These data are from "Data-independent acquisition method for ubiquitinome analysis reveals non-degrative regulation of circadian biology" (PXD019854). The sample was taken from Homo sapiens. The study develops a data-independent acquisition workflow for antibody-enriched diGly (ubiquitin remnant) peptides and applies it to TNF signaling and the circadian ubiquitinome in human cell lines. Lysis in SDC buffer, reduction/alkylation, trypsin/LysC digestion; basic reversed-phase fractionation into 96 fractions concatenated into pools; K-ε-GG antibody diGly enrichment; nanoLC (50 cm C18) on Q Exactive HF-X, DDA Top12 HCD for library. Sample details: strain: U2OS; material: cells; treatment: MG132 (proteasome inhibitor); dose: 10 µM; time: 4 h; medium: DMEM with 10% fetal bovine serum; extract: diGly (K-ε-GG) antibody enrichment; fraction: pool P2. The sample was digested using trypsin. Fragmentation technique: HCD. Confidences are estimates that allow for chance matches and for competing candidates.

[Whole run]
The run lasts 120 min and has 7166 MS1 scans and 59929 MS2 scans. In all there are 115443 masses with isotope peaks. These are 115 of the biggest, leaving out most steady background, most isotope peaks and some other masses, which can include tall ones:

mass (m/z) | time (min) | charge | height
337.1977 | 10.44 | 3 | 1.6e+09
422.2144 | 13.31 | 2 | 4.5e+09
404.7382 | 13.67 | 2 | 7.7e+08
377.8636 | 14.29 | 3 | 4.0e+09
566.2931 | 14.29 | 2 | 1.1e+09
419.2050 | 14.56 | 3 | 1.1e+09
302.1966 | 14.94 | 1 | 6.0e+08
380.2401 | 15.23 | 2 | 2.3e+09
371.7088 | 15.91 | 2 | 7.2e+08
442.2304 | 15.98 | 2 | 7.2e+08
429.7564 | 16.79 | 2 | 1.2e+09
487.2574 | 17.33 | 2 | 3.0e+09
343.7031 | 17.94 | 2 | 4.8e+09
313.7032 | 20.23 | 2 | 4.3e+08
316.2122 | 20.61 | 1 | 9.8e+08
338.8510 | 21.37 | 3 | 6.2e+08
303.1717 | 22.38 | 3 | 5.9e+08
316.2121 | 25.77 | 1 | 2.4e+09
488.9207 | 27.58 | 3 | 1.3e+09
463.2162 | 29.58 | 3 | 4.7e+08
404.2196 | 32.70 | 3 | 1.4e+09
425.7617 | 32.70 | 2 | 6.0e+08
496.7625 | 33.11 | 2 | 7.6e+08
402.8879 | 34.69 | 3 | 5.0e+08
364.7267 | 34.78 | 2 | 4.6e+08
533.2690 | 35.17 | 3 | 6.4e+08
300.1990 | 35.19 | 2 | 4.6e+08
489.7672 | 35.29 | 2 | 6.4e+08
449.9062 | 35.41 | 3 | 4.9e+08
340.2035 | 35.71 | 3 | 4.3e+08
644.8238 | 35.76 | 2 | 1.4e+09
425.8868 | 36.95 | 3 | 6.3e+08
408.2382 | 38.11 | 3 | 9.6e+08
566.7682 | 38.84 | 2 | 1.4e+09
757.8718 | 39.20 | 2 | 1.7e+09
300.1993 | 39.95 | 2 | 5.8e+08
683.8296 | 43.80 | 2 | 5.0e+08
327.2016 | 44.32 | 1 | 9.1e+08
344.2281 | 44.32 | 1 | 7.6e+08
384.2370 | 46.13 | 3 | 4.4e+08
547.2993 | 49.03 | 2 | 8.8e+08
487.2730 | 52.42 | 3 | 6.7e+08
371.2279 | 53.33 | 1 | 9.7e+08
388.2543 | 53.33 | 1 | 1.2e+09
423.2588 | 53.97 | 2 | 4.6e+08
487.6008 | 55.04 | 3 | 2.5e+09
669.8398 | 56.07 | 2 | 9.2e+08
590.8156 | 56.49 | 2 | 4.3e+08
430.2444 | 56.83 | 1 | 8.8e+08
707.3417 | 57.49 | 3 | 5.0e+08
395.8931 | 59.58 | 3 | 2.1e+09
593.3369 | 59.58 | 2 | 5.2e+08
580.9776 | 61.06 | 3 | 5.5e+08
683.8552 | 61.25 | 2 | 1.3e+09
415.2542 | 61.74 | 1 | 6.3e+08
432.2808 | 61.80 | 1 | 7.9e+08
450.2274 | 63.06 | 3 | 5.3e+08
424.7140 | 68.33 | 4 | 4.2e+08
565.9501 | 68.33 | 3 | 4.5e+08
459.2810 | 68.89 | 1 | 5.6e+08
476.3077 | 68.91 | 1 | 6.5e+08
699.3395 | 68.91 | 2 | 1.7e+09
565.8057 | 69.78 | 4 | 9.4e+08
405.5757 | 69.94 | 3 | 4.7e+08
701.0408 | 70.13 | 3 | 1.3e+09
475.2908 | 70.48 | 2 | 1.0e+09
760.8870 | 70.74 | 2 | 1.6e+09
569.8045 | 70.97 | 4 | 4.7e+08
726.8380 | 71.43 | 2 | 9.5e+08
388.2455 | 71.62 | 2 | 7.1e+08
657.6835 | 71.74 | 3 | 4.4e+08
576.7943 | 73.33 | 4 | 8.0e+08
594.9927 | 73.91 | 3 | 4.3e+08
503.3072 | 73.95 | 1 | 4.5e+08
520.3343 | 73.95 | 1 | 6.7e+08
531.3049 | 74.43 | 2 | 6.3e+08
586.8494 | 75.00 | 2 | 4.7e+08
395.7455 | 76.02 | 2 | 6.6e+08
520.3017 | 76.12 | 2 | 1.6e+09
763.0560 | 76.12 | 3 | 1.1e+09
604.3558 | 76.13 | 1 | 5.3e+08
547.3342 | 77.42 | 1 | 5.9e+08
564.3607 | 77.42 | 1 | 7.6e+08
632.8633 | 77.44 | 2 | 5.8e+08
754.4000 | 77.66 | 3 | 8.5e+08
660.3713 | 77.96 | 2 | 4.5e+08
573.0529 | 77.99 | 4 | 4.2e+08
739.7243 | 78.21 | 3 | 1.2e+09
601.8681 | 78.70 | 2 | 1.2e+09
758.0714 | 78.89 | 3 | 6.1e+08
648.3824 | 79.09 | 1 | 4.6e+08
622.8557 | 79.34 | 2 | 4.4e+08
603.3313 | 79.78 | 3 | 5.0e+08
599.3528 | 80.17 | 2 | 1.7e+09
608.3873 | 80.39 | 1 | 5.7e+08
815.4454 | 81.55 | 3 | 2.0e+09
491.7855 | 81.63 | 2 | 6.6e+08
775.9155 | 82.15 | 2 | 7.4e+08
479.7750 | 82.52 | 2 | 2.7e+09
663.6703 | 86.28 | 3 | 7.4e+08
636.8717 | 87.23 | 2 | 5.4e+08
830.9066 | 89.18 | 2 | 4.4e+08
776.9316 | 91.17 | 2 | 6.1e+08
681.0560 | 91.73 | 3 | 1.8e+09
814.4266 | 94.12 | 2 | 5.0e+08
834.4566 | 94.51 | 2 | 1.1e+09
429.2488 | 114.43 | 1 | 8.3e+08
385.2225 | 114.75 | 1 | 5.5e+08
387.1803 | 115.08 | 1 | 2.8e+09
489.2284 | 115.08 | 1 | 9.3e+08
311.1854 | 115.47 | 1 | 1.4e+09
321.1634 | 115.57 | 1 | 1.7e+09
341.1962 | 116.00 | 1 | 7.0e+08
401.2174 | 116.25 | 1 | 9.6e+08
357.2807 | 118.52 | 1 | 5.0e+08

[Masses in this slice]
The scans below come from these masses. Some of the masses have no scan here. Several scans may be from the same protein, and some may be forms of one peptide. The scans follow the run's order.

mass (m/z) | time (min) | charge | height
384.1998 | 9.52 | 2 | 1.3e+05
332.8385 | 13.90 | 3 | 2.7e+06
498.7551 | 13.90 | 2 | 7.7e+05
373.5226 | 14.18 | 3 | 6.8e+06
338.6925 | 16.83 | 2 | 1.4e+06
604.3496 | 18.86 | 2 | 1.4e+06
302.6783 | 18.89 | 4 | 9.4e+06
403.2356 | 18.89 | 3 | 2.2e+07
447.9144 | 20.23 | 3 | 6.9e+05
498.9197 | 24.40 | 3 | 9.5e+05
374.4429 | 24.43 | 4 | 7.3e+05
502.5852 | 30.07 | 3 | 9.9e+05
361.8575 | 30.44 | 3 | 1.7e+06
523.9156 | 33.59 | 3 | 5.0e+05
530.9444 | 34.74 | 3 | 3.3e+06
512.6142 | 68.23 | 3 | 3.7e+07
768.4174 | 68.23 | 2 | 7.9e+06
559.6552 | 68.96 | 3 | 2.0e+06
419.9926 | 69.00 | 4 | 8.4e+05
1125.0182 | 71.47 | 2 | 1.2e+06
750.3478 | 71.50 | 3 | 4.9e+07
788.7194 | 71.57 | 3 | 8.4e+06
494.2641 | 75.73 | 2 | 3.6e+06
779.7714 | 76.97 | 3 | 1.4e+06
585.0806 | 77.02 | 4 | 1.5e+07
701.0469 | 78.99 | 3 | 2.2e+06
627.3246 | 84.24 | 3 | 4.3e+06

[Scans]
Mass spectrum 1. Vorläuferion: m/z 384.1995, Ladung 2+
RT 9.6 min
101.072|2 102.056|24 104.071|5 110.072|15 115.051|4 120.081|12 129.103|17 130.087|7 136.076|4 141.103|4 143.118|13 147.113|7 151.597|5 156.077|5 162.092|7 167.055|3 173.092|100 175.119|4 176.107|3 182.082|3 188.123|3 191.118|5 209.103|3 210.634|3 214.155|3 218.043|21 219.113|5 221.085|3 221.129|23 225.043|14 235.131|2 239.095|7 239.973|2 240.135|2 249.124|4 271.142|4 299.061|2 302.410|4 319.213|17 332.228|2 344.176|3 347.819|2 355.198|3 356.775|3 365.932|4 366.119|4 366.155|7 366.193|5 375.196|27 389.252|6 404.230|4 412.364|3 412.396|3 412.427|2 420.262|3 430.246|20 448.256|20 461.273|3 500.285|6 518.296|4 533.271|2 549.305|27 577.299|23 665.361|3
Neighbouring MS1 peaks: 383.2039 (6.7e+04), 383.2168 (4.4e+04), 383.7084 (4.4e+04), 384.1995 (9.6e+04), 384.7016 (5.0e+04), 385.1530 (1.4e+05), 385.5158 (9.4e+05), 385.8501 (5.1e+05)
Best candidate: no reliable match

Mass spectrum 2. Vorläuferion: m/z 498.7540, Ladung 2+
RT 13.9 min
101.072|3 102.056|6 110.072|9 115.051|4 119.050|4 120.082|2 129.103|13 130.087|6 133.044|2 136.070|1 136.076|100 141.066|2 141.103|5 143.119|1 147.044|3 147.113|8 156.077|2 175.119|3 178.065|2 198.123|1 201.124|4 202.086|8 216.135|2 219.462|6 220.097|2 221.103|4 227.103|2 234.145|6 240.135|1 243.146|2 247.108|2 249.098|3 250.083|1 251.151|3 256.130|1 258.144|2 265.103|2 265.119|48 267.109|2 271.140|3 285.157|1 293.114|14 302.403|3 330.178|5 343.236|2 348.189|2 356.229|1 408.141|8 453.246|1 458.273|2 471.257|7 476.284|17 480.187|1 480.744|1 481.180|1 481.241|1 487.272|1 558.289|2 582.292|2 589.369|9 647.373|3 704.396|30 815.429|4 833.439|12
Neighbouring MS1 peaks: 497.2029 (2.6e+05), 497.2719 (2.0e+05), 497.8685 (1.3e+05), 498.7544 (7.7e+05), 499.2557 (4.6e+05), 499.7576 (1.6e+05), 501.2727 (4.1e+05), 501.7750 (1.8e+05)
Best candidate: YEDIK[GG]SK
Confidence in the match: 0.99
Protein: Neuronal membrane glycoprotein M6-a (GPM6A, P51674)
Peak labels:
  147.113 y1
  234.145 y2
  476.284 y3
  589.369 y4
  704.396 y5
  833.439 y6
  293.114 b2
  408.141 b3
  129.103 y1-H2O
  130.087 y1-NH3
  216.135 y2-H2O
  458.273 y3-H2O
  815.429 y6-H2O
  265.119 a2
  330.178 internal-K[GG]S
  356.229 internal-IK[GG]
  471.257 internal-DIK[GG]
  558.289 internal-DIK[GG]S
  102.056 imm. E
  136.076 imm. Y

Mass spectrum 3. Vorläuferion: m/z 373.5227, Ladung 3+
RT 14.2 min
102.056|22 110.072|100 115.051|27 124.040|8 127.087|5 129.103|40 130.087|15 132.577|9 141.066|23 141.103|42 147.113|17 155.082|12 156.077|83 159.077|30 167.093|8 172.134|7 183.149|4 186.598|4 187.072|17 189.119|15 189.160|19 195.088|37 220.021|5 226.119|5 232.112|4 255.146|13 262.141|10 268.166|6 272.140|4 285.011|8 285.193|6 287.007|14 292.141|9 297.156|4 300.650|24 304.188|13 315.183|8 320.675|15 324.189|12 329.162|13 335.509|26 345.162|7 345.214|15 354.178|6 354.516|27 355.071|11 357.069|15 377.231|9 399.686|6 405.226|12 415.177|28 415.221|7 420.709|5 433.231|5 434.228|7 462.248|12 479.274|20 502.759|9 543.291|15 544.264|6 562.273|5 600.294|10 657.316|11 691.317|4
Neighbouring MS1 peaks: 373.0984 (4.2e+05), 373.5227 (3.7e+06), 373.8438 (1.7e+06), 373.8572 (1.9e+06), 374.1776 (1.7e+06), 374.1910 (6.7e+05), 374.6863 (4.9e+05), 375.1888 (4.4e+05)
Best candidate: HGPLGK[GG]C[Carbamidomethyl]VH
Confidence in the match: 0.99
Protein: Nuclear protein localization protein 4 homolog (NPLOC4, Q8TAT6)
Peak labels:
  156.077 y1
  255.146 y2
  415.177 y3
  657.316 y4
  329.162 y4^2+
  195.088 b2
  292.141 b3
  405.226 b4
  462.248 b5
  167.093 a2
  377.231 a4
  268.166 internal-GPL
  110.072 imm. H

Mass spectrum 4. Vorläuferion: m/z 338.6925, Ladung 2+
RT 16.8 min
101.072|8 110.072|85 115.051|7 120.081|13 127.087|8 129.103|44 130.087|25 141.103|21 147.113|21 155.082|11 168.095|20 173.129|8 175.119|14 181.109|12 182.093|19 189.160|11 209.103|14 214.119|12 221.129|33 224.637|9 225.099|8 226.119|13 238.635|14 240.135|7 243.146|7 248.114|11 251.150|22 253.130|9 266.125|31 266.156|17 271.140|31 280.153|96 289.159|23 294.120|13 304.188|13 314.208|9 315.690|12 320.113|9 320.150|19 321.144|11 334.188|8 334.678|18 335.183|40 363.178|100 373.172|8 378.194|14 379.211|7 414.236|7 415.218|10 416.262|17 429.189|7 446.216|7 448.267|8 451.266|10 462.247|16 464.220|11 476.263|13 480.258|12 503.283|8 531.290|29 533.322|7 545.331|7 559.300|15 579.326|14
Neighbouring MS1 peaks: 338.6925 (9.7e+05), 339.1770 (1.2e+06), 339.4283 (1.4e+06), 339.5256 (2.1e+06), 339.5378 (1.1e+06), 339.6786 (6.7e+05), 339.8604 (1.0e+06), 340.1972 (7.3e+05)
Best candidate: HAGPVPV
Confidence in the match: 0.80
Other possibilities: none of these (confidence 0.20)
Protein: EH domain-binding protein 1-like protein 1 (EHBP1L1, Q8N3D4), if the peptide is right
Peak labels:
  314.208 y3
  209.103 b2
  266.125 b3
  363.178 b4
  182.093 b4^2+
  462.247 b5
  559.300 b6
  280.153 b6^2+
  248.114 b3-H2O
  181.109 a2
  335.183 a4
  226.119 internal-AGP
  110.072 imm. H

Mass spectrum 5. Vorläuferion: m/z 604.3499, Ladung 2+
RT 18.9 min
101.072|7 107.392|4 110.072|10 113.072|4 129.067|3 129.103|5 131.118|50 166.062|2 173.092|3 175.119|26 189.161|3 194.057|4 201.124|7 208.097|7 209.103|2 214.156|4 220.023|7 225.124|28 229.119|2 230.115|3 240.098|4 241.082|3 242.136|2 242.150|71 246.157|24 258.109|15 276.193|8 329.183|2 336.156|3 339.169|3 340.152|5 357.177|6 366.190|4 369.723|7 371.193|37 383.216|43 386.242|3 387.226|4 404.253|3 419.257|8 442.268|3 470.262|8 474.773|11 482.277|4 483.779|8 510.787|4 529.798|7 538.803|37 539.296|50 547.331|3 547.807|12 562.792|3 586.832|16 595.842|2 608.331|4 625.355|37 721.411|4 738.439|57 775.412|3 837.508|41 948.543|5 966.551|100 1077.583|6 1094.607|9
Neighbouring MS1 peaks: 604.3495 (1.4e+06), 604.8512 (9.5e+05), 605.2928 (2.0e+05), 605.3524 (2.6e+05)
Best candidate: IQEVLK[GG]HAR
Confidence in the match: 0.99
Protein: Large ribosomal subunit protein bL20m (MRPL20, Q9BYC9)
Peak labels:
  175.119 y1
  246.157 y2
  383.216 y3
  625.355 y4
  738.439 y5
  369.723 y5^2+
  837.508 y6
  419.257 y6^2+
  966.551 y7
  483.779 y7^2+
  1094.607 y8
  547.807 y8^2+
  242.150 b2
  371.193 b3
  470.262 b4
  366.190 y3-NH3
  608.331 y4-NH3
  721.411 y5-NH3
  948.543 y7-H2O
  474.773 y7-H2O^2+
  1077.583 y8-NH3
  538.803 y8-H2O^2+
  539.296 y8-NH3^2+
  225.124 b2-NH3
  214.156 a2
  442.268 a4
  595.842 parent-NH3^2+
  201.124 internal-EV-CO
  209.103 internal-HA
  229.119 internal-EV
  230.115 internal-QE-CO
  240.098 internal-QE-H2O
  258.109 internal-QE
  339.169 internal-QEV-H2O
  357.177 internal-QEV
  101.072 imm. Q
  110.072 imm. H

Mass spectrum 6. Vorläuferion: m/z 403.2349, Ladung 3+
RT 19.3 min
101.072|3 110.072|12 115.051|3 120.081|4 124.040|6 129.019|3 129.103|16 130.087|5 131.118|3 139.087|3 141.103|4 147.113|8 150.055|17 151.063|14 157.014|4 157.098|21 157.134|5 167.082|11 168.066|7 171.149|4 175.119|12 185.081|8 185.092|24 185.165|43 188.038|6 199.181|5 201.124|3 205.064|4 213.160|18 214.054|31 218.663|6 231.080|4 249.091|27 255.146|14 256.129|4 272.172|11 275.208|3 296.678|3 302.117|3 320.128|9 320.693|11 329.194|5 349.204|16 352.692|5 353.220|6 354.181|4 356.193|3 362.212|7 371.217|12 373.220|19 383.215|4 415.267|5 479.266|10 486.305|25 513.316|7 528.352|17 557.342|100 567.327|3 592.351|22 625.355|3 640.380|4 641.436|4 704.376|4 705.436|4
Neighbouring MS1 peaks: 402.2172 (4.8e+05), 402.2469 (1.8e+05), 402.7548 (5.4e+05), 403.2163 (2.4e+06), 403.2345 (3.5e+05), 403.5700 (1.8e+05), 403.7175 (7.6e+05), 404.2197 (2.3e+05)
Best candidate: IQEVLK[GG]HAR
Confidence in the match: 0.45
Other possibilities: none of these (confidence 0.55)
Protein: Large ribosomal subunit protein bL20m (MRPL20, Q9BYC9), if the peptide is right
Peak labels:
  175.119 y1
  383.215 y3
  625.355 y4
  101.072 imm. Q
  110.072 imm. H
Apparently also in the isolation window: TM[Oxidation]AITPR [z=2] - b2 249.091, y2 272.172, b3 320.128, y3 373.220, y4 486.305, y5 557.342, y6 704.376

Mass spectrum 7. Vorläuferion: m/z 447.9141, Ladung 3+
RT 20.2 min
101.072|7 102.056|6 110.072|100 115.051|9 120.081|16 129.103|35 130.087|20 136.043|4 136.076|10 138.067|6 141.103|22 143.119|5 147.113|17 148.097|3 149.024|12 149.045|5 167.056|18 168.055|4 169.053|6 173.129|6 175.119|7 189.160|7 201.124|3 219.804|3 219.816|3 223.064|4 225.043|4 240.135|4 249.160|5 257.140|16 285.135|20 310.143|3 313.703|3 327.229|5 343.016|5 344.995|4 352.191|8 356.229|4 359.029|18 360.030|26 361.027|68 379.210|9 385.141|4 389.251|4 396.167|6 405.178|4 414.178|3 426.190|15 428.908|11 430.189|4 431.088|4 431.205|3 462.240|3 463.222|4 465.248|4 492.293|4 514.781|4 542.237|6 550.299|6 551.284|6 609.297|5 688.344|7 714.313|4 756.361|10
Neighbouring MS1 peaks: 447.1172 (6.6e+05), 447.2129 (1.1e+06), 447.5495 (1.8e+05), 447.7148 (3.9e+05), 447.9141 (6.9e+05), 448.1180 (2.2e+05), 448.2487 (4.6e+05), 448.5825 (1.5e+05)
Best candidate: K[GG]AVIQHFQEK
Confidence in the match: 0.99
Protein: Amyloid-beta precursor protein (APP, P05067)
Peak labels:
  147.113 y1
  551.284 y4
  688.344 y5
  465.248 y7^2+
  514.781 y8^2+
  550.299 y9^2+
  129.103 y1-H2O
  130.087 y1-NH3
  379.210 internal-IQH
  405.178 internal-FQE
  542.237 internal-HFQE
  101.072 imm. Q
  102.056 imm. E
  110.072 imm. H
  120.081 imm. F

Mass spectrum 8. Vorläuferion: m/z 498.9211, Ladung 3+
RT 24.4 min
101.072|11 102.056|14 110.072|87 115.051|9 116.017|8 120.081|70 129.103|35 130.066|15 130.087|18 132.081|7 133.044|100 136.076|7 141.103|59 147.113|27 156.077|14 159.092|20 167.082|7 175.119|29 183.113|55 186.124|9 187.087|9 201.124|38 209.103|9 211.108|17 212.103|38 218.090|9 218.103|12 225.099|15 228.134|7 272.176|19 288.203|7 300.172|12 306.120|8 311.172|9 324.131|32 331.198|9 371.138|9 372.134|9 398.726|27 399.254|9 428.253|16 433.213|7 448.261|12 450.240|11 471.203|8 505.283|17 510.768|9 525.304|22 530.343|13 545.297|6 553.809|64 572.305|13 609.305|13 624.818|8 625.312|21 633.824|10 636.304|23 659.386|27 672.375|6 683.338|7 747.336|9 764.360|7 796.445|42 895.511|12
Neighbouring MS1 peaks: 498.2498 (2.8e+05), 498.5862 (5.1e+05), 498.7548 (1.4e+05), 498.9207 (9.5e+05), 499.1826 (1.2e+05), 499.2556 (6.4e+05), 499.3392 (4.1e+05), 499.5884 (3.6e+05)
Best candidate: EVC[Carbamidomethyl]PNVHEK[GG]IR
Confidence in the match: 0.99
Protein: Fatty acyl-CoA reductase 2 (FAR2, Q96K12)
Peak labels:
  175.119 y1
  288.203 y2
  530.343 y3
  659.386 y4
  796.445 y5
  398.726 y5^2+
  895.511 y6
  448.261 y6^2+
  505.283 y7^2+
  553.809 y8^2+
  633.824 y9^2+
  545.297 y8-NH3^2+
  624.818 y9-H2O^2+
  625.312 y9-NH3^2+
  211.108 b2-H2O
  371.138 b3-H2O
  102.056 a1
  201.124 a2
  311.172 internal-PNV
  372.134 internal-C[Carbamidomethyl]PN
  471.203 internal-VC[Carbamidomethyl]PN
  110.072 imm. H
  133.044 imm. C(cam)

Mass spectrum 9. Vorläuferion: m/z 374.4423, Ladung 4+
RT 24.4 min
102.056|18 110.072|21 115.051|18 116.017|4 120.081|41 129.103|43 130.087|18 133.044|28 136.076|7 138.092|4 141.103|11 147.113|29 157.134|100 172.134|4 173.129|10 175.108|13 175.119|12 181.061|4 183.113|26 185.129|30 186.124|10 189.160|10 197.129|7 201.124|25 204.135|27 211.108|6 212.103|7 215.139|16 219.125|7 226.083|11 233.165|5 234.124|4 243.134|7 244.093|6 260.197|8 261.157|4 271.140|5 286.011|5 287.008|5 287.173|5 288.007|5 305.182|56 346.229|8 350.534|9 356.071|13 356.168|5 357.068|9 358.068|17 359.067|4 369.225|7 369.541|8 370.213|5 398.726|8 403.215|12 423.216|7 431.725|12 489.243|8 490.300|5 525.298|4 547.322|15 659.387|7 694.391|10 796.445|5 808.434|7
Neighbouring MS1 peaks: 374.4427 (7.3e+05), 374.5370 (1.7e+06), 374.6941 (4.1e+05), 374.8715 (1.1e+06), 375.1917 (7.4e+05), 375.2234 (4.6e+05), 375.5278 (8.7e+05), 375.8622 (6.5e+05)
The same neutral mass as scan 8, at another charge and at about the same time. Shared peaks include scan 8's y1, y4, y5 and y5^2+.
Best candidate: EVC[Carbamidomethyl]PNVHEK[GG]IR
Confidence in the match: 0.60
Other possibilities: none of these (confidence 0.40)
Protein: Fatty acyl-CoA reductase 2 (FAR2, Q96K12), if the peptide is right
Peak labels:
  175.119 y1
  659.387 y4
  796.445 y5
  398.726 y5^2+
  369.541 y8^3+
  211.108 b2-H2O
  102.056 a1
  201.124 a2
  110.072 imm. H
  133.044 imm. C(cam)

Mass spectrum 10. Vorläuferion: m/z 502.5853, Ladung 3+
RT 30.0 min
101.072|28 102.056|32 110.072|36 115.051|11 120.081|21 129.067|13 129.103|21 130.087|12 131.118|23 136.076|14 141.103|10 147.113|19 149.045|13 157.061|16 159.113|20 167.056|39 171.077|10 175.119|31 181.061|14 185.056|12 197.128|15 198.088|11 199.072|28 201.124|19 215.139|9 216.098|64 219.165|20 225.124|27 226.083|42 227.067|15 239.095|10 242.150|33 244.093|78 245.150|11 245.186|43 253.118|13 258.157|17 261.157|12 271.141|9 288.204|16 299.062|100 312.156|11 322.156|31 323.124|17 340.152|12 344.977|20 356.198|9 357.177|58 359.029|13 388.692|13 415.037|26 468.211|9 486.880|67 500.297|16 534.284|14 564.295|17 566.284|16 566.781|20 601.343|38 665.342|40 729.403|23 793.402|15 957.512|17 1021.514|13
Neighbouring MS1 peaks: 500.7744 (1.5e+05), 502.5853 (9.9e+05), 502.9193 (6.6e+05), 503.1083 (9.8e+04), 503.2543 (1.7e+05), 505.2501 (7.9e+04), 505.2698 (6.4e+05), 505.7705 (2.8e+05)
Best candidate: NEIQDLQTK[GG]M[Oxidation]R
Confidence in the match: 0.99
Protein: Guanylate-binding protein 1 (GBP1, P32455)
Peak labels:
  175.119 y1
  322.156 y2
  564.295 y3
  665.342 y4
  793.402 y5
  1021.514 y7
  244.093 b2
  357.177 b3
  258.157 y2-CH4SO
  500.297 y3-CH4SO
  601.343 y4-CH4SO
  729.403 y5-CH4SO
  388.692 y5-NH3^2+
  957.512 y7-CH4SO
  566.284 y8-H2O^2+
  566.781 y8-NH3^2+
  226.083 b2-H2O
  227.067 b2-NH3
  340.152 b3-NH3
  468.211 b4-NH3
  216.098 a2
  101.072 imm. Q
  102.056 imm. E

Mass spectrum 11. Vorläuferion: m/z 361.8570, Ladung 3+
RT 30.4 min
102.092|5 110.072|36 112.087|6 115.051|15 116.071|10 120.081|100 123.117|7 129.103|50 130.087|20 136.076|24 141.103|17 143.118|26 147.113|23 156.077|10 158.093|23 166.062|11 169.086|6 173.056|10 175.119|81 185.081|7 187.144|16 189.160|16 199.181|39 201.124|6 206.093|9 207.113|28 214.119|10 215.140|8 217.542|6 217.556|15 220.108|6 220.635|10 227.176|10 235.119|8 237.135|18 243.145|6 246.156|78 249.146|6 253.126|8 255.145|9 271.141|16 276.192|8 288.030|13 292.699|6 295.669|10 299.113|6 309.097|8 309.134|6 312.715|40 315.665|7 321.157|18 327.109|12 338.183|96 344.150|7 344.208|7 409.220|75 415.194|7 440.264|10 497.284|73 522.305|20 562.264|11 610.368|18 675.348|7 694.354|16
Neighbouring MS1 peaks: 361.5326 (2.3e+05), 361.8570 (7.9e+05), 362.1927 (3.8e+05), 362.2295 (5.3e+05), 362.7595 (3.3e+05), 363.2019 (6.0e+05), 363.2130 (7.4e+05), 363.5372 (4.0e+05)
Best candidate: FK[GG]GDLAYR
Confidence in the match: 0.99
Protein: Uncharacterized protein C8orf76 (C8orf76, Q96K31) (or a close relative)
Peak labels:
  175.119 y1
  338.183 y2
  409.220 y3
  522.305 y4
  694.354 y6
  562.264 b4
  675.348 b5
  158.093 y1-NH3
  321.157 y2-NH3
  415.194 internal-K[GG]GD
  112.087 imm. R-NH3
  120.081 imm. F
  136.076 imm. Y

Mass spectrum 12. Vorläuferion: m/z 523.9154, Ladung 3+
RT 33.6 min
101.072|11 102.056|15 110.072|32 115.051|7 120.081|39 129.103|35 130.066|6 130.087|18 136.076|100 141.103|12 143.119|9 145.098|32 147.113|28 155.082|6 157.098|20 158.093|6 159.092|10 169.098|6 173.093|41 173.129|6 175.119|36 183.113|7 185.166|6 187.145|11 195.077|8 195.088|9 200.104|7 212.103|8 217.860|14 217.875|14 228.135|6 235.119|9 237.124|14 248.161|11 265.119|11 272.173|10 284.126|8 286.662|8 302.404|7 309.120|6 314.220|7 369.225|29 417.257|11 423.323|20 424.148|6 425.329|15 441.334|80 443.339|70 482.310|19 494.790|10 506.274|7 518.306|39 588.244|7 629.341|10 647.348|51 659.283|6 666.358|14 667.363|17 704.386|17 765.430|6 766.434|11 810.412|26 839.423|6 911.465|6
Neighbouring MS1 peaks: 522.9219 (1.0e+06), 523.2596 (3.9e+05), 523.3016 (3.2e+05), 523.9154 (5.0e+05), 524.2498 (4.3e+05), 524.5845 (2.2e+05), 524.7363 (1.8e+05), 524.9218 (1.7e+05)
Best candidate: NPDGGFATYETK[GG]R
Confidence in the match: 0.99
Protein: Lanosterol synthase (LSS, P48449)
Peak labels:
  175.119 y1
  417.257 y2
  518.306 y3
  647.348 y4
  810.412 y5
  911.465 y6
  212.103 b2
  588.244 b6
  659.283 b7
  158.093 y1-NH3
  629.341 y4-H2O
  195.077 b2-NH3
  309.120 b3-H2O
  424.148 b5-NH3
  102.056 imm. E
  120.081 imm. F
  136.076 imm. Y

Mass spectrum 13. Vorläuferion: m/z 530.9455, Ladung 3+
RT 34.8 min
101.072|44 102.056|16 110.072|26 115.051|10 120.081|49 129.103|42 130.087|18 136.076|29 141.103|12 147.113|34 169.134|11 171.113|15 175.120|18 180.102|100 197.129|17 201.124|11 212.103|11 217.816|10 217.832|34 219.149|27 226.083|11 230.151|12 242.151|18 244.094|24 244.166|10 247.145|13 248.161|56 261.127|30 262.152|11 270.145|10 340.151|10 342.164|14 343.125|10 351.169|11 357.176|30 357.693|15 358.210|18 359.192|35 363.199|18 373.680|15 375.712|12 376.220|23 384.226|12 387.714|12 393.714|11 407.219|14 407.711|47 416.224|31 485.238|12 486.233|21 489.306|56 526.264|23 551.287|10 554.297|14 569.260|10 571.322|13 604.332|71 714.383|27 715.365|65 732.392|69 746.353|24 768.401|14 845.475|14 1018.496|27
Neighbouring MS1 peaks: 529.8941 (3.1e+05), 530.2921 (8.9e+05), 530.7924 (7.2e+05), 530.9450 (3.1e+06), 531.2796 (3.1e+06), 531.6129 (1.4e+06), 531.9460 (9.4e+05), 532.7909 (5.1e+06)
Best candidate: IM[Oxidation]K[GG]NEIQDLQTK
Confidence in the match: 0.99
Protein: Guanylate-binding protein 1 (GBP1, P32455)
Peak labels:
  147.113 y1
  248.161 y2
  376.220 y3
  489.306 y4
  604.332 y5
  732.392 y6
  845.475 y7
  261.127 b2
  746.353 b5
  373.680 b5^2+
  129.103 y1-H2O
  130.087 y1-NH3
  230.151 y2-H2O
  358.210 y3-H2O
  359.192 y3-NH3
  180.102 y3-NH3^2+
  714.383 y6-H2O
  715.365 y6-NH3
  357.693 y6-H2O^2+
  197.129 b2-CH4SO
  226.083 internal-NE-H2O
  242.151 internal-IQ
  244.094 internal-NE
  357.176 internal-NEI
  485.238 internal-NEIQ
  486.233 internal-K[GG]NE
  101.072 imm. Q
  102.056 imm. E

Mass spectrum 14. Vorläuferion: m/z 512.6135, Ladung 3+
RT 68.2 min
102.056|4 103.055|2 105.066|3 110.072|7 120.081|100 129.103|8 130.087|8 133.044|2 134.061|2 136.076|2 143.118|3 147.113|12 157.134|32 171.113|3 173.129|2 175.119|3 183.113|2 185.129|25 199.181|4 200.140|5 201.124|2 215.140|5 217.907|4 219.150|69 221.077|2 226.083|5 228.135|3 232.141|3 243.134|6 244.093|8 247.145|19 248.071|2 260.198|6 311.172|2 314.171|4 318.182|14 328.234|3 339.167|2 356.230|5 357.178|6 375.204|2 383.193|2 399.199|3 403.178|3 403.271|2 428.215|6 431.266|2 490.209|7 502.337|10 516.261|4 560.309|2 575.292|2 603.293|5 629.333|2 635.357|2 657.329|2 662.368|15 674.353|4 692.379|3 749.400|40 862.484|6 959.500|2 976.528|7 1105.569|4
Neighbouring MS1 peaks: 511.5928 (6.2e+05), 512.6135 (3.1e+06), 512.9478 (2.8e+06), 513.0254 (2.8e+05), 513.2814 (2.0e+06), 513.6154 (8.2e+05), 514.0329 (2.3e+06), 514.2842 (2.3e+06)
Best candidate: FVALENISC[Carbamidomethyl]K[GG]IK
Confidence in the match: 0.99
Protein: Nuclear protein localization protein 4 homolog (NPLOC4, Q8TAT6)
Peak labels:
  147.113 y1
  260.198 y2
  502.337 y3
  662.368 y4
  749.400 y5
  375.204 y5^2+
  862.484 y6
  976.528 y7
  1105.569 y8
  247.145 b2
  318.182 b3
  431.266 b4
  560.309 b5
  674.353 b6
  129.103 y1-H2O
  130.087 y1-NH3
  959.500 y7-NH3
  657.329 b6-NH3
  219.150 a2
  403.271 a4
  143.118 internal-VA-CO
  157.134 internal-AL-CO
  171.113 internal-VA
  173.129 internal-IS-CO
  183.113 internal-IS-H2O
  185.129 internal-AL
  200.140 internal-NI-CO
  201.124 internal-IS
  215.140 internal-LE-CO
  226.083 internal-EN-H2O
  228.135 internal-NI
  243.134 internal-LE
  244.093 internal-EN
  248.071 internal-SC[Carbamidomethyl]
  314.171 internal-ALE
  328.234 internal-K[GG]I-CO
  339.167 internal-LEN-H2O
  356.230 internal-K[GG]I
  357.178 internal-LEN
  403.178 internal-C[Carbamidomethyl]K[GG]
  428.215 internal-ALEN
  490.209 internal-SC[Carbamidomethyl]K[GG]
  516.261 internal-C[Carbamidomethyl]K[GG]I
  603.293 internal-ISC[Carbamidomethyl]K[GG]
  102.056 imm. E
  120.081 imm. F
  133.044 imm. C(cam)

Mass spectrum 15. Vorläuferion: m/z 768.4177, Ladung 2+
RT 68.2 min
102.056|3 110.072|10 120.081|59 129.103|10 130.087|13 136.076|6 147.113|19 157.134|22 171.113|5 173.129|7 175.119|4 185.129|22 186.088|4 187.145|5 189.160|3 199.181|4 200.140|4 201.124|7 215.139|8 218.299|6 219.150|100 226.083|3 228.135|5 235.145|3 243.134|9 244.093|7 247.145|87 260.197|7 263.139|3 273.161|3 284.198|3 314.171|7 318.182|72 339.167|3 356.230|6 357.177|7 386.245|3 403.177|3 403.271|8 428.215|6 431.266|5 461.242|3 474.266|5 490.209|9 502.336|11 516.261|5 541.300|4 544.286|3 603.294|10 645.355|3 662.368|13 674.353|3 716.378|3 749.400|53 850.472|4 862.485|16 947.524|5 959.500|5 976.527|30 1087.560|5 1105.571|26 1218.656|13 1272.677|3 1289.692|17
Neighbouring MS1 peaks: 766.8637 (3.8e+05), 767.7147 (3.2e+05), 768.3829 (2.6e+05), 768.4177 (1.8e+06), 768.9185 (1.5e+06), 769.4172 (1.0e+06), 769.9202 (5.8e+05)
Same neutral mass as scan 14, at another charge and at about the same time. The peaks in common include that scan's y1, y2, y3, y4, y5, y6, y7 and y8.
Best candidate: FVALENISC[Carbamidomethyl]K[GG]IK
Confidence in the match: 0.99
Protein: Nuclear protein localization protein 4 homolog (NPLOC4, Q8TAT6)
Peak labels:
  147.113 y1
  260.197 y2
  502.336 y3
  662.368 y4
  749.400 y5
  862.485 y6
  976.527 y7
  1105.571 y8
  1218.656 y9
  1289.692 y10
  645.355 y10^2+
  247.145 b2
  318.182 b3
  431.266 b4
  674.353 b6
  129.103 y1-H2O
  130.087 y1-NH3
  959.500 y7-NH3
  1087.560 y8-H2O
  544.286 y8-H2O^2+
  1272.677 y10-NH3
  219.150 a2
  403.271 a4
  157.134 internal-AL-CO
  171.113 internal-VA
  173.129 internal-IS-CO
  185.129 internal-AL
  200.140 internal-NI-CO
  201.124 internal-IS
  215.139 internal-LE-CO
  226.083 internal-EN-H2O
  228.135 internal-NI
  243.134 internal-LE
  244.093 internal-EN
  284.198 internal-VAL
  314.171 internal-ALE
  339.167 internal-LEN-H2O
  356.230 internal-K[GG]I
  357.177 internal-LEN
  403.177 internal-C[Carbamidomethyl]K[GG]
  428.215 internal-ALEN
  490.209 internal-SC[Carbamidomethyl]K[GG]
  516.261 internal-C[Carbamidomethyl]K[GG]I
  603.294 internal-ISC[Carbamidomethyl]K[GG]
  102.056 imm. E
  120.081 imm. F

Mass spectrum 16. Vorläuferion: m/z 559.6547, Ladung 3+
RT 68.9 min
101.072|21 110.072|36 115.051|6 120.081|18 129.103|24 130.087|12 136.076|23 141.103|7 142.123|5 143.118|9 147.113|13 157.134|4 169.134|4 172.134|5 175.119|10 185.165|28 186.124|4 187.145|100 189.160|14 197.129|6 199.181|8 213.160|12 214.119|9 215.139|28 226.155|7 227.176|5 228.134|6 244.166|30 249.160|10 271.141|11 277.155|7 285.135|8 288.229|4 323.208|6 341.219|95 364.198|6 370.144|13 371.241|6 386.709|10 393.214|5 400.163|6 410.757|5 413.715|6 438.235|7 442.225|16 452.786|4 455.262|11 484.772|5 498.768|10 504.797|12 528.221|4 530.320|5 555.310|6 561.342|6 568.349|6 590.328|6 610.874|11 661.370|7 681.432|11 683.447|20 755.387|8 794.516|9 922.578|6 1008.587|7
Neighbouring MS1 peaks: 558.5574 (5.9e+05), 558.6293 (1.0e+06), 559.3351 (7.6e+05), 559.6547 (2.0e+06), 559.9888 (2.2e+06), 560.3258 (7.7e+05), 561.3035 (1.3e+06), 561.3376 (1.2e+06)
Best candidate: LK[GG]DFHQLLLNPPK
Confidence in the match: 0.99
Protein: Serine/threonine-protein phosphatase 6 regulatory subunit 2 (PPP6R2, O75170)
Peak labels:
  147.113 y1
  244.166 y2
  341.219 y3
  455.262 y4
  228.134 y4^2+
  568.349 y5
  681.432 y6
  794.516 y7
  922.578 y8
  530.320 y9^2+
  661.370 y11^2+
  755.387 b5
  442.225 b6^2+
  498.768 b7^2+
  555.310 b8^2+
  129.103 y1-H2O
  130.087 y1-NH3
  226.155 y2-H2O
  323.208 y3-H2O
  438.235 y4-NH3
  400.163 internal-DFH
  528.221 internal-DFHQ
  101.072 imm. Q
  110.072 imm. H
  120.081 imm. F

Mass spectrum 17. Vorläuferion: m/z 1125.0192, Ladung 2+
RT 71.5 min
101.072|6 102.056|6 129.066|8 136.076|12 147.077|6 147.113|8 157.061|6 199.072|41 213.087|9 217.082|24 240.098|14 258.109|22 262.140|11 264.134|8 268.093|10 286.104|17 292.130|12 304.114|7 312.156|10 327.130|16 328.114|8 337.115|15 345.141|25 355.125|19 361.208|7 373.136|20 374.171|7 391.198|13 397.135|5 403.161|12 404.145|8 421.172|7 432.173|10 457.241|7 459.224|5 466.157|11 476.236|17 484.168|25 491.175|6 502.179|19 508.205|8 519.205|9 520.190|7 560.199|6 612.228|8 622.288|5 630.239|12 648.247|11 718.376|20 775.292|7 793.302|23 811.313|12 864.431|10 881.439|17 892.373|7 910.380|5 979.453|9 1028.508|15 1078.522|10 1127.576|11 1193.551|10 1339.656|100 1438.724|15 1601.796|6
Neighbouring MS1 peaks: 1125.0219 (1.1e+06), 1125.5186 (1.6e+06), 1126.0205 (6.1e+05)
Best candidate: ESSSEQYVPDVFYK[GG]DVDK
Confidence in the match: 0.99
Protein: Nuclear protein localization protein 4 homolog (NPLOC4, Q8TAT6)
Peak labels:
  147.113 y1
  262.140 y2
  361.208 y3
  476.236 y4
  718.376 y5
  881.439 y6
  1028.508 y7
  1127.576 y8
  1339.656 y10
  1438.724 y11
  1601.796 y12
  217.082 b2
  304.114 b3
  520.190 b5
  648.247 b6
  811.313 b7
  910.380 b8
  199.072 b2-H2O
  286.104 b3-H2O
  373.136 b4-H2O
  502.179 b5-H2O
  630.239 b6-H2O
  793.302 b7-H2O
  892.373 b8-H2O
  102.056 a1
  213.087 internal-PD
  240.098 internal-EQ-H2O
  258.109 internal-EQ
  264.134 internal-QY-CO
  292.130 internal-QY
  312.156 internal-VPD
  327.130 internal-SEQ-H2O
  345.141 internal-SEQ
  391.198 internal-QYV
  403.161 internal-EQY-H2O
  421.172 internal-EQY
  432.173 internal-SSEQ
  457.241 internal-K[GG]DV
  459.224 internal-PDVF
  508.205 internal-SEQY
  622.288 internal-PDVFY
  864.431 internal-PDVFYK[GG]
  101.072 imm. Q
  136.076 imm. Y

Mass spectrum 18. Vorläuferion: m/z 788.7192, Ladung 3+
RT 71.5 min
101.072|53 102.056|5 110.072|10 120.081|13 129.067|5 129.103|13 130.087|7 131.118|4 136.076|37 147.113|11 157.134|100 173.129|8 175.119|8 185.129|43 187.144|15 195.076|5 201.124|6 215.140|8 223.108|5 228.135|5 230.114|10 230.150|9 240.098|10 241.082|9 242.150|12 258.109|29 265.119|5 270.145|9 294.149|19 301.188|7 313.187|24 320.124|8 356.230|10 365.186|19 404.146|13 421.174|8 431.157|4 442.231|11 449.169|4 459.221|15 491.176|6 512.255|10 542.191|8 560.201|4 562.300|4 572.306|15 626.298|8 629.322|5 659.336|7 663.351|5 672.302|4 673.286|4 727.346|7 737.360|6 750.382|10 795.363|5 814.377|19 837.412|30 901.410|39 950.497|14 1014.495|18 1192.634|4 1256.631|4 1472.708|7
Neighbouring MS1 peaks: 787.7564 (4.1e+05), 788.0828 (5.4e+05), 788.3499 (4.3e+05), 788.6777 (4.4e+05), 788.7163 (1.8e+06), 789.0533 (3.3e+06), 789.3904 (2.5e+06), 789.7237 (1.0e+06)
Best candidate: ALQEYSSISEK[GG]LSSTNFAM[Oxidation]K
Confidence in the match: 0.99
Protein: Uncharacterized protein C8orf76 (C8orf76, Q96K31) (or a close relative)
Peak labels:
  147.113 y1
  294.149 y2
  365.186 y3
  512.255 y4
  626.298 y5
  727.346 y6
  814.377 y7
  901.410 y8
  1014.495 y9
  1256.631 y10
  1472.708 y12
  185.129 b2
  313.187 b3
  442.231 b4
  129.103 y1-H2O
  130.087 y1-NH3
  230.150 y2-CH4SO
  301.188 y3-CH4SO
  562.300 y5-CH4SO
  663.351 y6-CH4SO
  750.382 y7-CH4SO
  837.412 y8-CH4SO
  950.497 y9-CH4SO
  1192.634 y10-CH4SO
  157.134 a2
  173.129 internal-SI-CO
  201.124 internal-SI
  230.114 internal-QE-CO
  240.098 internal-QE-H2O
  242.150 internal-LQ
  258.109 internal-QE
  356.230 internal-K[GG]L
  421.174 internal-QEY
  459.221 internal-SEK[GG]
  572.306 internal-ISEK[GG]
  101.072 imm. Q
  102.056 imm. E
  120.081 imm. F
  136.076 imm. Y

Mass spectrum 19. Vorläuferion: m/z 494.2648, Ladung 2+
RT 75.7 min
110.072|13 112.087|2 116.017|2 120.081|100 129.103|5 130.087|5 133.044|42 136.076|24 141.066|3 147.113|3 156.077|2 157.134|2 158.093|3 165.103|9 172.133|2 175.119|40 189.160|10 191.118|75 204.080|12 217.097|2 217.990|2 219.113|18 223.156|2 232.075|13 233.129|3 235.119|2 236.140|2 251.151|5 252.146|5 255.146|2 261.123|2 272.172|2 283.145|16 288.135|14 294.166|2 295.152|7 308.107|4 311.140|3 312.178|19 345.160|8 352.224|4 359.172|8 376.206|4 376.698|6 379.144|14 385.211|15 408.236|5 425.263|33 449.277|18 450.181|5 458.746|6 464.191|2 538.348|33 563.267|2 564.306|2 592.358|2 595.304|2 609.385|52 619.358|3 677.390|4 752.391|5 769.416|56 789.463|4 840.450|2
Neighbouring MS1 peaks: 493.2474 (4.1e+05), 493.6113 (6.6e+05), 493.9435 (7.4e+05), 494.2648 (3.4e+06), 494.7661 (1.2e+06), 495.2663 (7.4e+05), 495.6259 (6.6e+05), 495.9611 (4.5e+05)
Best candidate: AFC[Carbamidomethyl]AILHR
Confidence in the match: 0.99
Protein: EH domain-binding protein 1-like protein 1 (EHBP1L1, Q8N3D4) (or a close relative)
Peak labels:
  175.119 y1
  312.178 y2
  425.263 y3
  538.348 y4
  609.385 y5
  769.416 y6
  385.211 y6^2+
  458.746 y7^2+
  219.113 b2
  379.144 b3
  450.181 b4
  563.267 b5
  158.093 y1-NH3
  294.166 y2-H2O
  295.152 y2-NH3
  408.236 y3-NH3
  592.358 y5-NH3
  752.391 y6-NH3
  376.698 y6-NH3^2+
  191.118 a2
  204.080 internal-C[Carbamidomethyl]A-CO
  223.156 internal-LH-CO
  232.075 internal-C[Carbamidomethyl]A
  251.151 internal-LH
  308.107 internal-FC[Carbamidomethyl]
  345.160 internal-C[Carbamidomethyl]AI
  110.072 imm. H
  112.087 imm. R-NH3
  120.081 imm. F
  133.044 imm. C(cam)

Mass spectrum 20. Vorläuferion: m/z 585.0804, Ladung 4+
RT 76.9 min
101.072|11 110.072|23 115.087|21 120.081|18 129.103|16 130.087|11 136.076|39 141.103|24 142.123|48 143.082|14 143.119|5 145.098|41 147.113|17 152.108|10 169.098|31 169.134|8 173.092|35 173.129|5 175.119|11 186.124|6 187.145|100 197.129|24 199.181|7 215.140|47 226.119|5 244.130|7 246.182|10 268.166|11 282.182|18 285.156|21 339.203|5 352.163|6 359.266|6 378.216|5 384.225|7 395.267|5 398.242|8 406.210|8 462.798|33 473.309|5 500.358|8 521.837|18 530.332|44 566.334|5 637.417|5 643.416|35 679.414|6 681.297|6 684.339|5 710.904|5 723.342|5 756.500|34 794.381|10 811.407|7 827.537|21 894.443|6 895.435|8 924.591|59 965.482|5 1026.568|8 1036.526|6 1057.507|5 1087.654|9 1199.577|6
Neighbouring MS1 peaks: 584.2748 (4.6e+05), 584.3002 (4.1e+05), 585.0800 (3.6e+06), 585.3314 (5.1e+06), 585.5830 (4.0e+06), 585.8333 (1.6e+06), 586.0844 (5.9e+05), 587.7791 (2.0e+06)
Best candidate: ITAASQEHGLK[GG]YPALIGNLVK
Confidence in the match: 0.99
Protein: Large ribosomal subunit protein bL20m (MRPL20, Q9BYC9)
Peak labels:
  147.113 y1
  246.182 y2
  359.266 y3
  473.309 y4
  530.332 y5
  643.416 y6
  756.500 y7
  827.537 y8
  924.591 y9
  462.798 y9^2+
  1087.654 y10
  1026.568 y18^2+
  215.140 b2
  895.435 b9
  129.103 y1-H2O
  130.087 y1-NH3
  197.129 b2-H2O
  268.166 b3-H2O
  339.203 b4-H2O
  187.145 a2
  115.087 internal-AA-CO
  141.103 internal-PA-CO
  143.082 internal-AA
  145.098 internal-TA-CO
  169.098 internal-PA
  173.092 internal-TA
  226.119 internal-TAA-H2O
  244.130 internal-TAA
  282.182 internal-PAL
  285.156 internal-IGN
  378.216 internal-K[GG]Y-CO
  384.225 internal-GNLV
  395.267 internal-PALI
  398.242 internal-LIGN
  406.210 internal-K[GG]Y
  566.334 internal-PALIGN
  101.072 imm. Q
  110.072 imm. H
  136.076 imm. Y

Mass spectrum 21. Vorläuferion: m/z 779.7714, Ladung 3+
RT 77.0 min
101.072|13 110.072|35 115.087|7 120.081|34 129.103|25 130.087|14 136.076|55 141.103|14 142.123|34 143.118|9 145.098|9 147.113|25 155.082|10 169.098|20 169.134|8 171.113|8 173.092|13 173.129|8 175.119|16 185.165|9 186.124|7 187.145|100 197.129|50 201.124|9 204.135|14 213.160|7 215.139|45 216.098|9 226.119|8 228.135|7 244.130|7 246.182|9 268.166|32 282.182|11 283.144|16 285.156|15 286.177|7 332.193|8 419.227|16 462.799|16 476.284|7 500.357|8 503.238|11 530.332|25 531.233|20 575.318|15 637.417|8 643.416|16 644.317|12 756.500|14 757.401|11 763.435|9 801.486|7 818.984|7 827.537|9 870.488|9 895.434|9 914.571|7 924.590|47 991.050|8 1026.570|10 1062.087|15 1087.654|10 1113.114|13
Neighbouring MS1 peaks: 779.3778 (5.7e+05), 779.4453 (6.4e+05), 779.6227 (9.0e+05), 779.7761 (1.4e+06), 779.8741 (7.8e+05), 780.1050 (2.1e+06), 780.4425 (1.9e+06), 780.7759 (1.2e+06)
Same neutral mass as scan 20, at another charge and at about the same time. Recurring here: scan 20's y5, y6, y7, y8, y9, y9^2+, y10 and y18^2+.
Best candidate: ITAASQEHGLK[GG]YPALIGNLVK
Confidence in the match: 0.99
Protein: Large ribosomal subunit protein bL20m (MRPL20, Q9BYC9)
Peak labels:
  147.113 y1
  246.182 y2
  530.332 y5
  643.416 y6
  756.500 y7
  827.537 y8
  924.590 y9
  462.799 y9^2+
  1087.654 y10
  818.984 y14^2+
  991.050 y17^2+
  1026.570 y18^2+
  1062.087 y19^2+
  215.139 b2
  286.177 b3
  895.434 b9
  129.103 y1-H2O
  130.087 y1-NH3
  197.129 b2-H2O
  268.166 b3-H2O
  187.145 a2
  141.103 internal-PA-CO
  143.118 internal-GL-CO
  145.098 internal-TA-CO
  155.082 internal-TA-H2O
  169.098 internal-PA
  171.113 internal-GL
  173.092 internal-TA
  185.165 internal-LV-CO
  213.160 internal-LV
  216.098 internal-SQ
  226.119 internal-TAA-H2O
  228.135 internal-NL
  244.130 internal-TAA
  282.182 internal-PAL
  285.156 internal-IGN
  101.072 imm. Q
  110.072 imm. H
  136.076 imm. Y

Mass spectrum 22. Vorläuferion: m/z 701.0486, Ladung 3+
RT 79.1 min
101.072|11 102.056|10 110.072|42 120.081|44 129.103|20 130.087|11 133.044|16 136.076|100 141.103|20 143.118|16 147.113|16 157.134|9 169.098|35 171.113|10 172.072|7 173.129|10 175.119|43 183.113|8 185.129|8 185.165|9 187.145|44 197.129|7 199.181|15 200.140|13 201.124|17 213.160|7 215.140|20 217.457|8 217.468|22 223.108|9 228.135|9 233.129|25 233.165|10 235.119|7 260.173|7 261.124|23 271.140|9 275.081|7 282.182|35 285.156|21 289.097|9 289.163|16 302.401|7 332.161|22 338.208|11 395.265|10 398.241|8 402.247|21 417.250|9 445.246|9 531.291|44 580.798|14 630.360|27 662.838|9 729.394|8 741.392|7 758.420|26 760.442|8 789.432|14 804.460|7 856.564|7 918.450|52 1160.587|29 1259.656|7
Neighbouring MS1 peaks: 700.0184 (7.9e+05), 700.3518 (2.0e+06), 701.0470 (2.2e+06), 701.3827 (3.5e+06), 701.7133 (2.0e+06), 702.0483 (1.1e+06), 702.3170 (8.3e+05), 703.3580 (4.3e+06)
Best candidate: YPALIGNLVK[GG]C[Carbamidomethyl]QVELNR
Confidence in the match: 0.99
Protein: Large ribosomal subunit protein bL20m (MRPL20, Q9BYC9)
Peak labels:
  175.119 y1
  289.163 y2
  402.247 y3
  531.291 y4
  630.360 y5
  758.420 y6
  918.450 y7
  1160.587 y8
  580.798 y8^2+
  1259.656 y9
  261.124 b2
  332.161 b3
  445.246 b4
  729.394 b7
  741.392 y6-NH3
  233.129 a2
  417.250 a4
  141.103 internal-PA-CO
  143.118 internal-IG-CO
  157.134 internal-AL-CO
  169.098 internal-PA
  171.113 internal-IG
  172.072 internal-GN
  185.129 internal-AL
  185.165 internal-LV-CO
  200.140 internal-NL-CO
  213.160 internal-LV
  228.135 internal-NL
  282.182 internal-PAL
  285.156 internal-IGN
  289.097 internal-C[Carbamidomethyl]Q
  395.265 internal-PALI
  398.241 internal-LIGN
  101.072 imm. Q
  102.056 imm. E
  133.044 imm. C(cam)
  136.076 imm. Y

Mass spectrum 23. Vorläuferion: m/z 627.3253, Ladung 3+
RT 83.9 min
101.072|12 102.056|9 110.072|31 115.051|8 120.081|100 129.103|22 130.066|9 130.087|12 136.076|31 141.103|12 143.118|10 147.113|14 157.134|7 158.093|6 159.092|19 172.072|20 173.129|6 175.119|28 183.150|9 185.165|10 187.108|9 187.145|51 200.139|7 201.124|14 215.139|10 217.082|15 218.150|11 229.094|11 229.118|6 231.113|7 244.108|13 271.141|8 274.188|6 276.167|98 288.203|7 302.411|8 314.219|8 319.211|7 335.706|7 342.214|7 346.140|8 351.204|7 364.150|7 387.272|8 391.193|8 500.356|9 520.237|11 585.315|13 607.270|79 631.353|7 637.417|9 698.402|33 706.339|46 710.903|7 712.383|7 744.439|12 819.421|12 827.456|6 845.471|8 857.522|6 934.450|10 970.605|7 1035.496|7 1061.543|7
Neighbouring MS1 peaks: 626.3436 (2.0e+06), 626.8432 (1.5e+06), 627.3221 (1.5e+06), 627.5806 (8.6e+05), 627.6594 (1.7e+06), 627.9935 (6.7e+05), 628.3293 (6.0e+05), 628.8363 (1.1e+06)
Best candidate: K[GG]VGWIFTDLVSEDTR
Confidence in the match: 0.99
Protein: Nuclear protein localization protein 4 homolog (NPLOC4, Q8TAT6)
Peak labels:
  175.119 y1
  276.167 y2
  391.193 y3
  520.237 y4
  607.270 y5
  706.339 y6
  819.421 y7
  934.450 y8
  1035.496 y9
  342.214 b2
  585.315 b4
  698.402 b5
  845.471 b6
  1061.543 b8
  158.093 y1-NH3
  827.456 b6-H2O
  314.219 a2
  187.108 internal-VS
  201.124 internal-DL-CO
  217.082 internal-TD
  229.118 internal-DL
  244.108 internal-GW
  346.140 internal-FTD-H2O
  364.150 internal-FTD
  102.056 imm. E
  120.081 imm. F
  159.092 imm. W

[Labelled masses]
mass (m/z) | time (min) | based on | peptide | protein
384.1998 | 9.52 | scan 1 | unassigned | -
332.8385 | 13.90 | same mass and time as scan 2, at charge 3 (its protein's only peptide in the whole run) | YEDIK[GG]SK | GPM6A (rests on one peptide)
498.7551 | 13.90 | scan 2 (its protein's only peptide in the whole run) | YEDIK[GG]SK | GPM6A (rests on one peptide)
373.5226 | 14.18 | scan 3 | HGPLGK[GG]C[Carbamidomethyl]VH | NPLOC4
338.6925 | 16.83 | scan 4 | HAGPVPV (uncertain) | EHBP1L1, if the peptide is right
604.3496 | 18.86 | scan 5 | IQEVLK[GG]HAR | MRPL20
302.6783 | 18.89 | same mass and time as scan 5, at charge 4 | IQEVLK[GG]HAR | MRPL20
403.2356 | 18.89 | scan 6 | IQEVLK[GG]HAR (only a guess) | MRPL20, if the peptide is right
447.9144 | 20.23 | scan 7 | K[GG]AVIQHFQEK | APP
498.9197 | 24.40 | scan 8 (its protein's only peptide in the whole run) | EVC[Carbamidomethyl]PNVHEK[GG]IR | FAR2 (rests on one peptide)
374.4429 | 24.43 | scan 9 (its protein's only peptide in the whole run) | EVC[Carbamidomethyl]PNVHEK[GG]IR (uncertain) | FAR2, if the peptide is right (rests on one peptide)
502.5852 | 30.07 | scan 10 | NEIQDLQTK[GG]M[Oxidation]R | GBP1
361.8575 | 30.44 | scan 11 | FK[GG]GDLAYR | C8orf76 (or a close relative)
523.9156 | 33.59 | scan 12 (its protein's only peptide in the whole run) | NPDGGFATYETK[GG]R | LSS (rests on one peptide)
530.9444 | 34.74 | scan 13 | IM[Oxidation]K[GG]NEIQDLQTK | GBP1
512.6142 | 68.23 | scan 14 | FVALENISC[Carbamidomethyl]K[GG]IK | NPLOC4
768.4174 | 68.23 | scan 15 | FVALENISC[Carbamidomethyl]K[GG]IK | NPLOC4
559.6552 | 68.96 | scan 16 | LK[GG]DFHQLLLNPPK | PPP6R2
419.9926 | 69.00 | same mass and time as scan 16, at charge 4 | LK[GG]DFHQLLLNPPK | PPP6R2
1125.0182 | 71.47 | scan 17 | ESSSEQYVPDVFYK[GG]DVDK | NPLOC4
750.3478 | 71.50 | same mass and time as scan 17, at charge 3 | ESSSEQYVPDVFYK[GG]DVDK | NPLOC4
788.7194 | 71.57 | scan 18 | ALQEYSSISEK[GG]LSSTNFAM[Oxidation]K | C8orf76 (or a close relative)
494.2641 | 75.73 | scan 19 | AFC[Carbamidomethyl]AILHR | EHBP1L1 (or a close relative)
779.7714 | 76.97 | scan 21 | ITAASQEHGLK[GG]YPALIGNLVK | MRPL20
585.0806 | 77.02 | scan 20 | ITAASQEHGLK[GG]YPALIGNLVK | MRPL20
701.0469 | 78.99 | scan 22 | YPALIGNLVK[GG]C[Carbamidomethyl]QVELNR | MRPL20
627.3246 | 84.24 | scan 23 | K[GG]VGWIFTDLVSEDTR | NPLOC4

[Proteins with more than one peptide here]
- Scans 3, 14, 15, 17 and 23: 4 peptides of Nuclear protein localization protein 4 homolog (NPLOC4, Q8TAT6). These scans cover residues 132-140, 180-191, 307-321 and 414-431 of its 608 residues.
- Scans 5, 20, 21 and 22: 3 peptides of Large ribosomal subunit protein bL20m (MRPL20, Q9BYC9). These scans cover residues 21-29 and 72-99 of its 149 residues. Scan 6 may belong here too.
- Scans 10 and 13: 2 peptides of Guanylate-binding protein 1 (GBP1, P32455). These scans cover residues 571-584 of its 592 residues.
- Scans 11 and 18: 2 peptides of Uncharacterized protein C8orf76 (C8orf76, Q96K31). These scans cover residues 59-66 and 73-92 of its 380 residues. Each could also come from a close relative.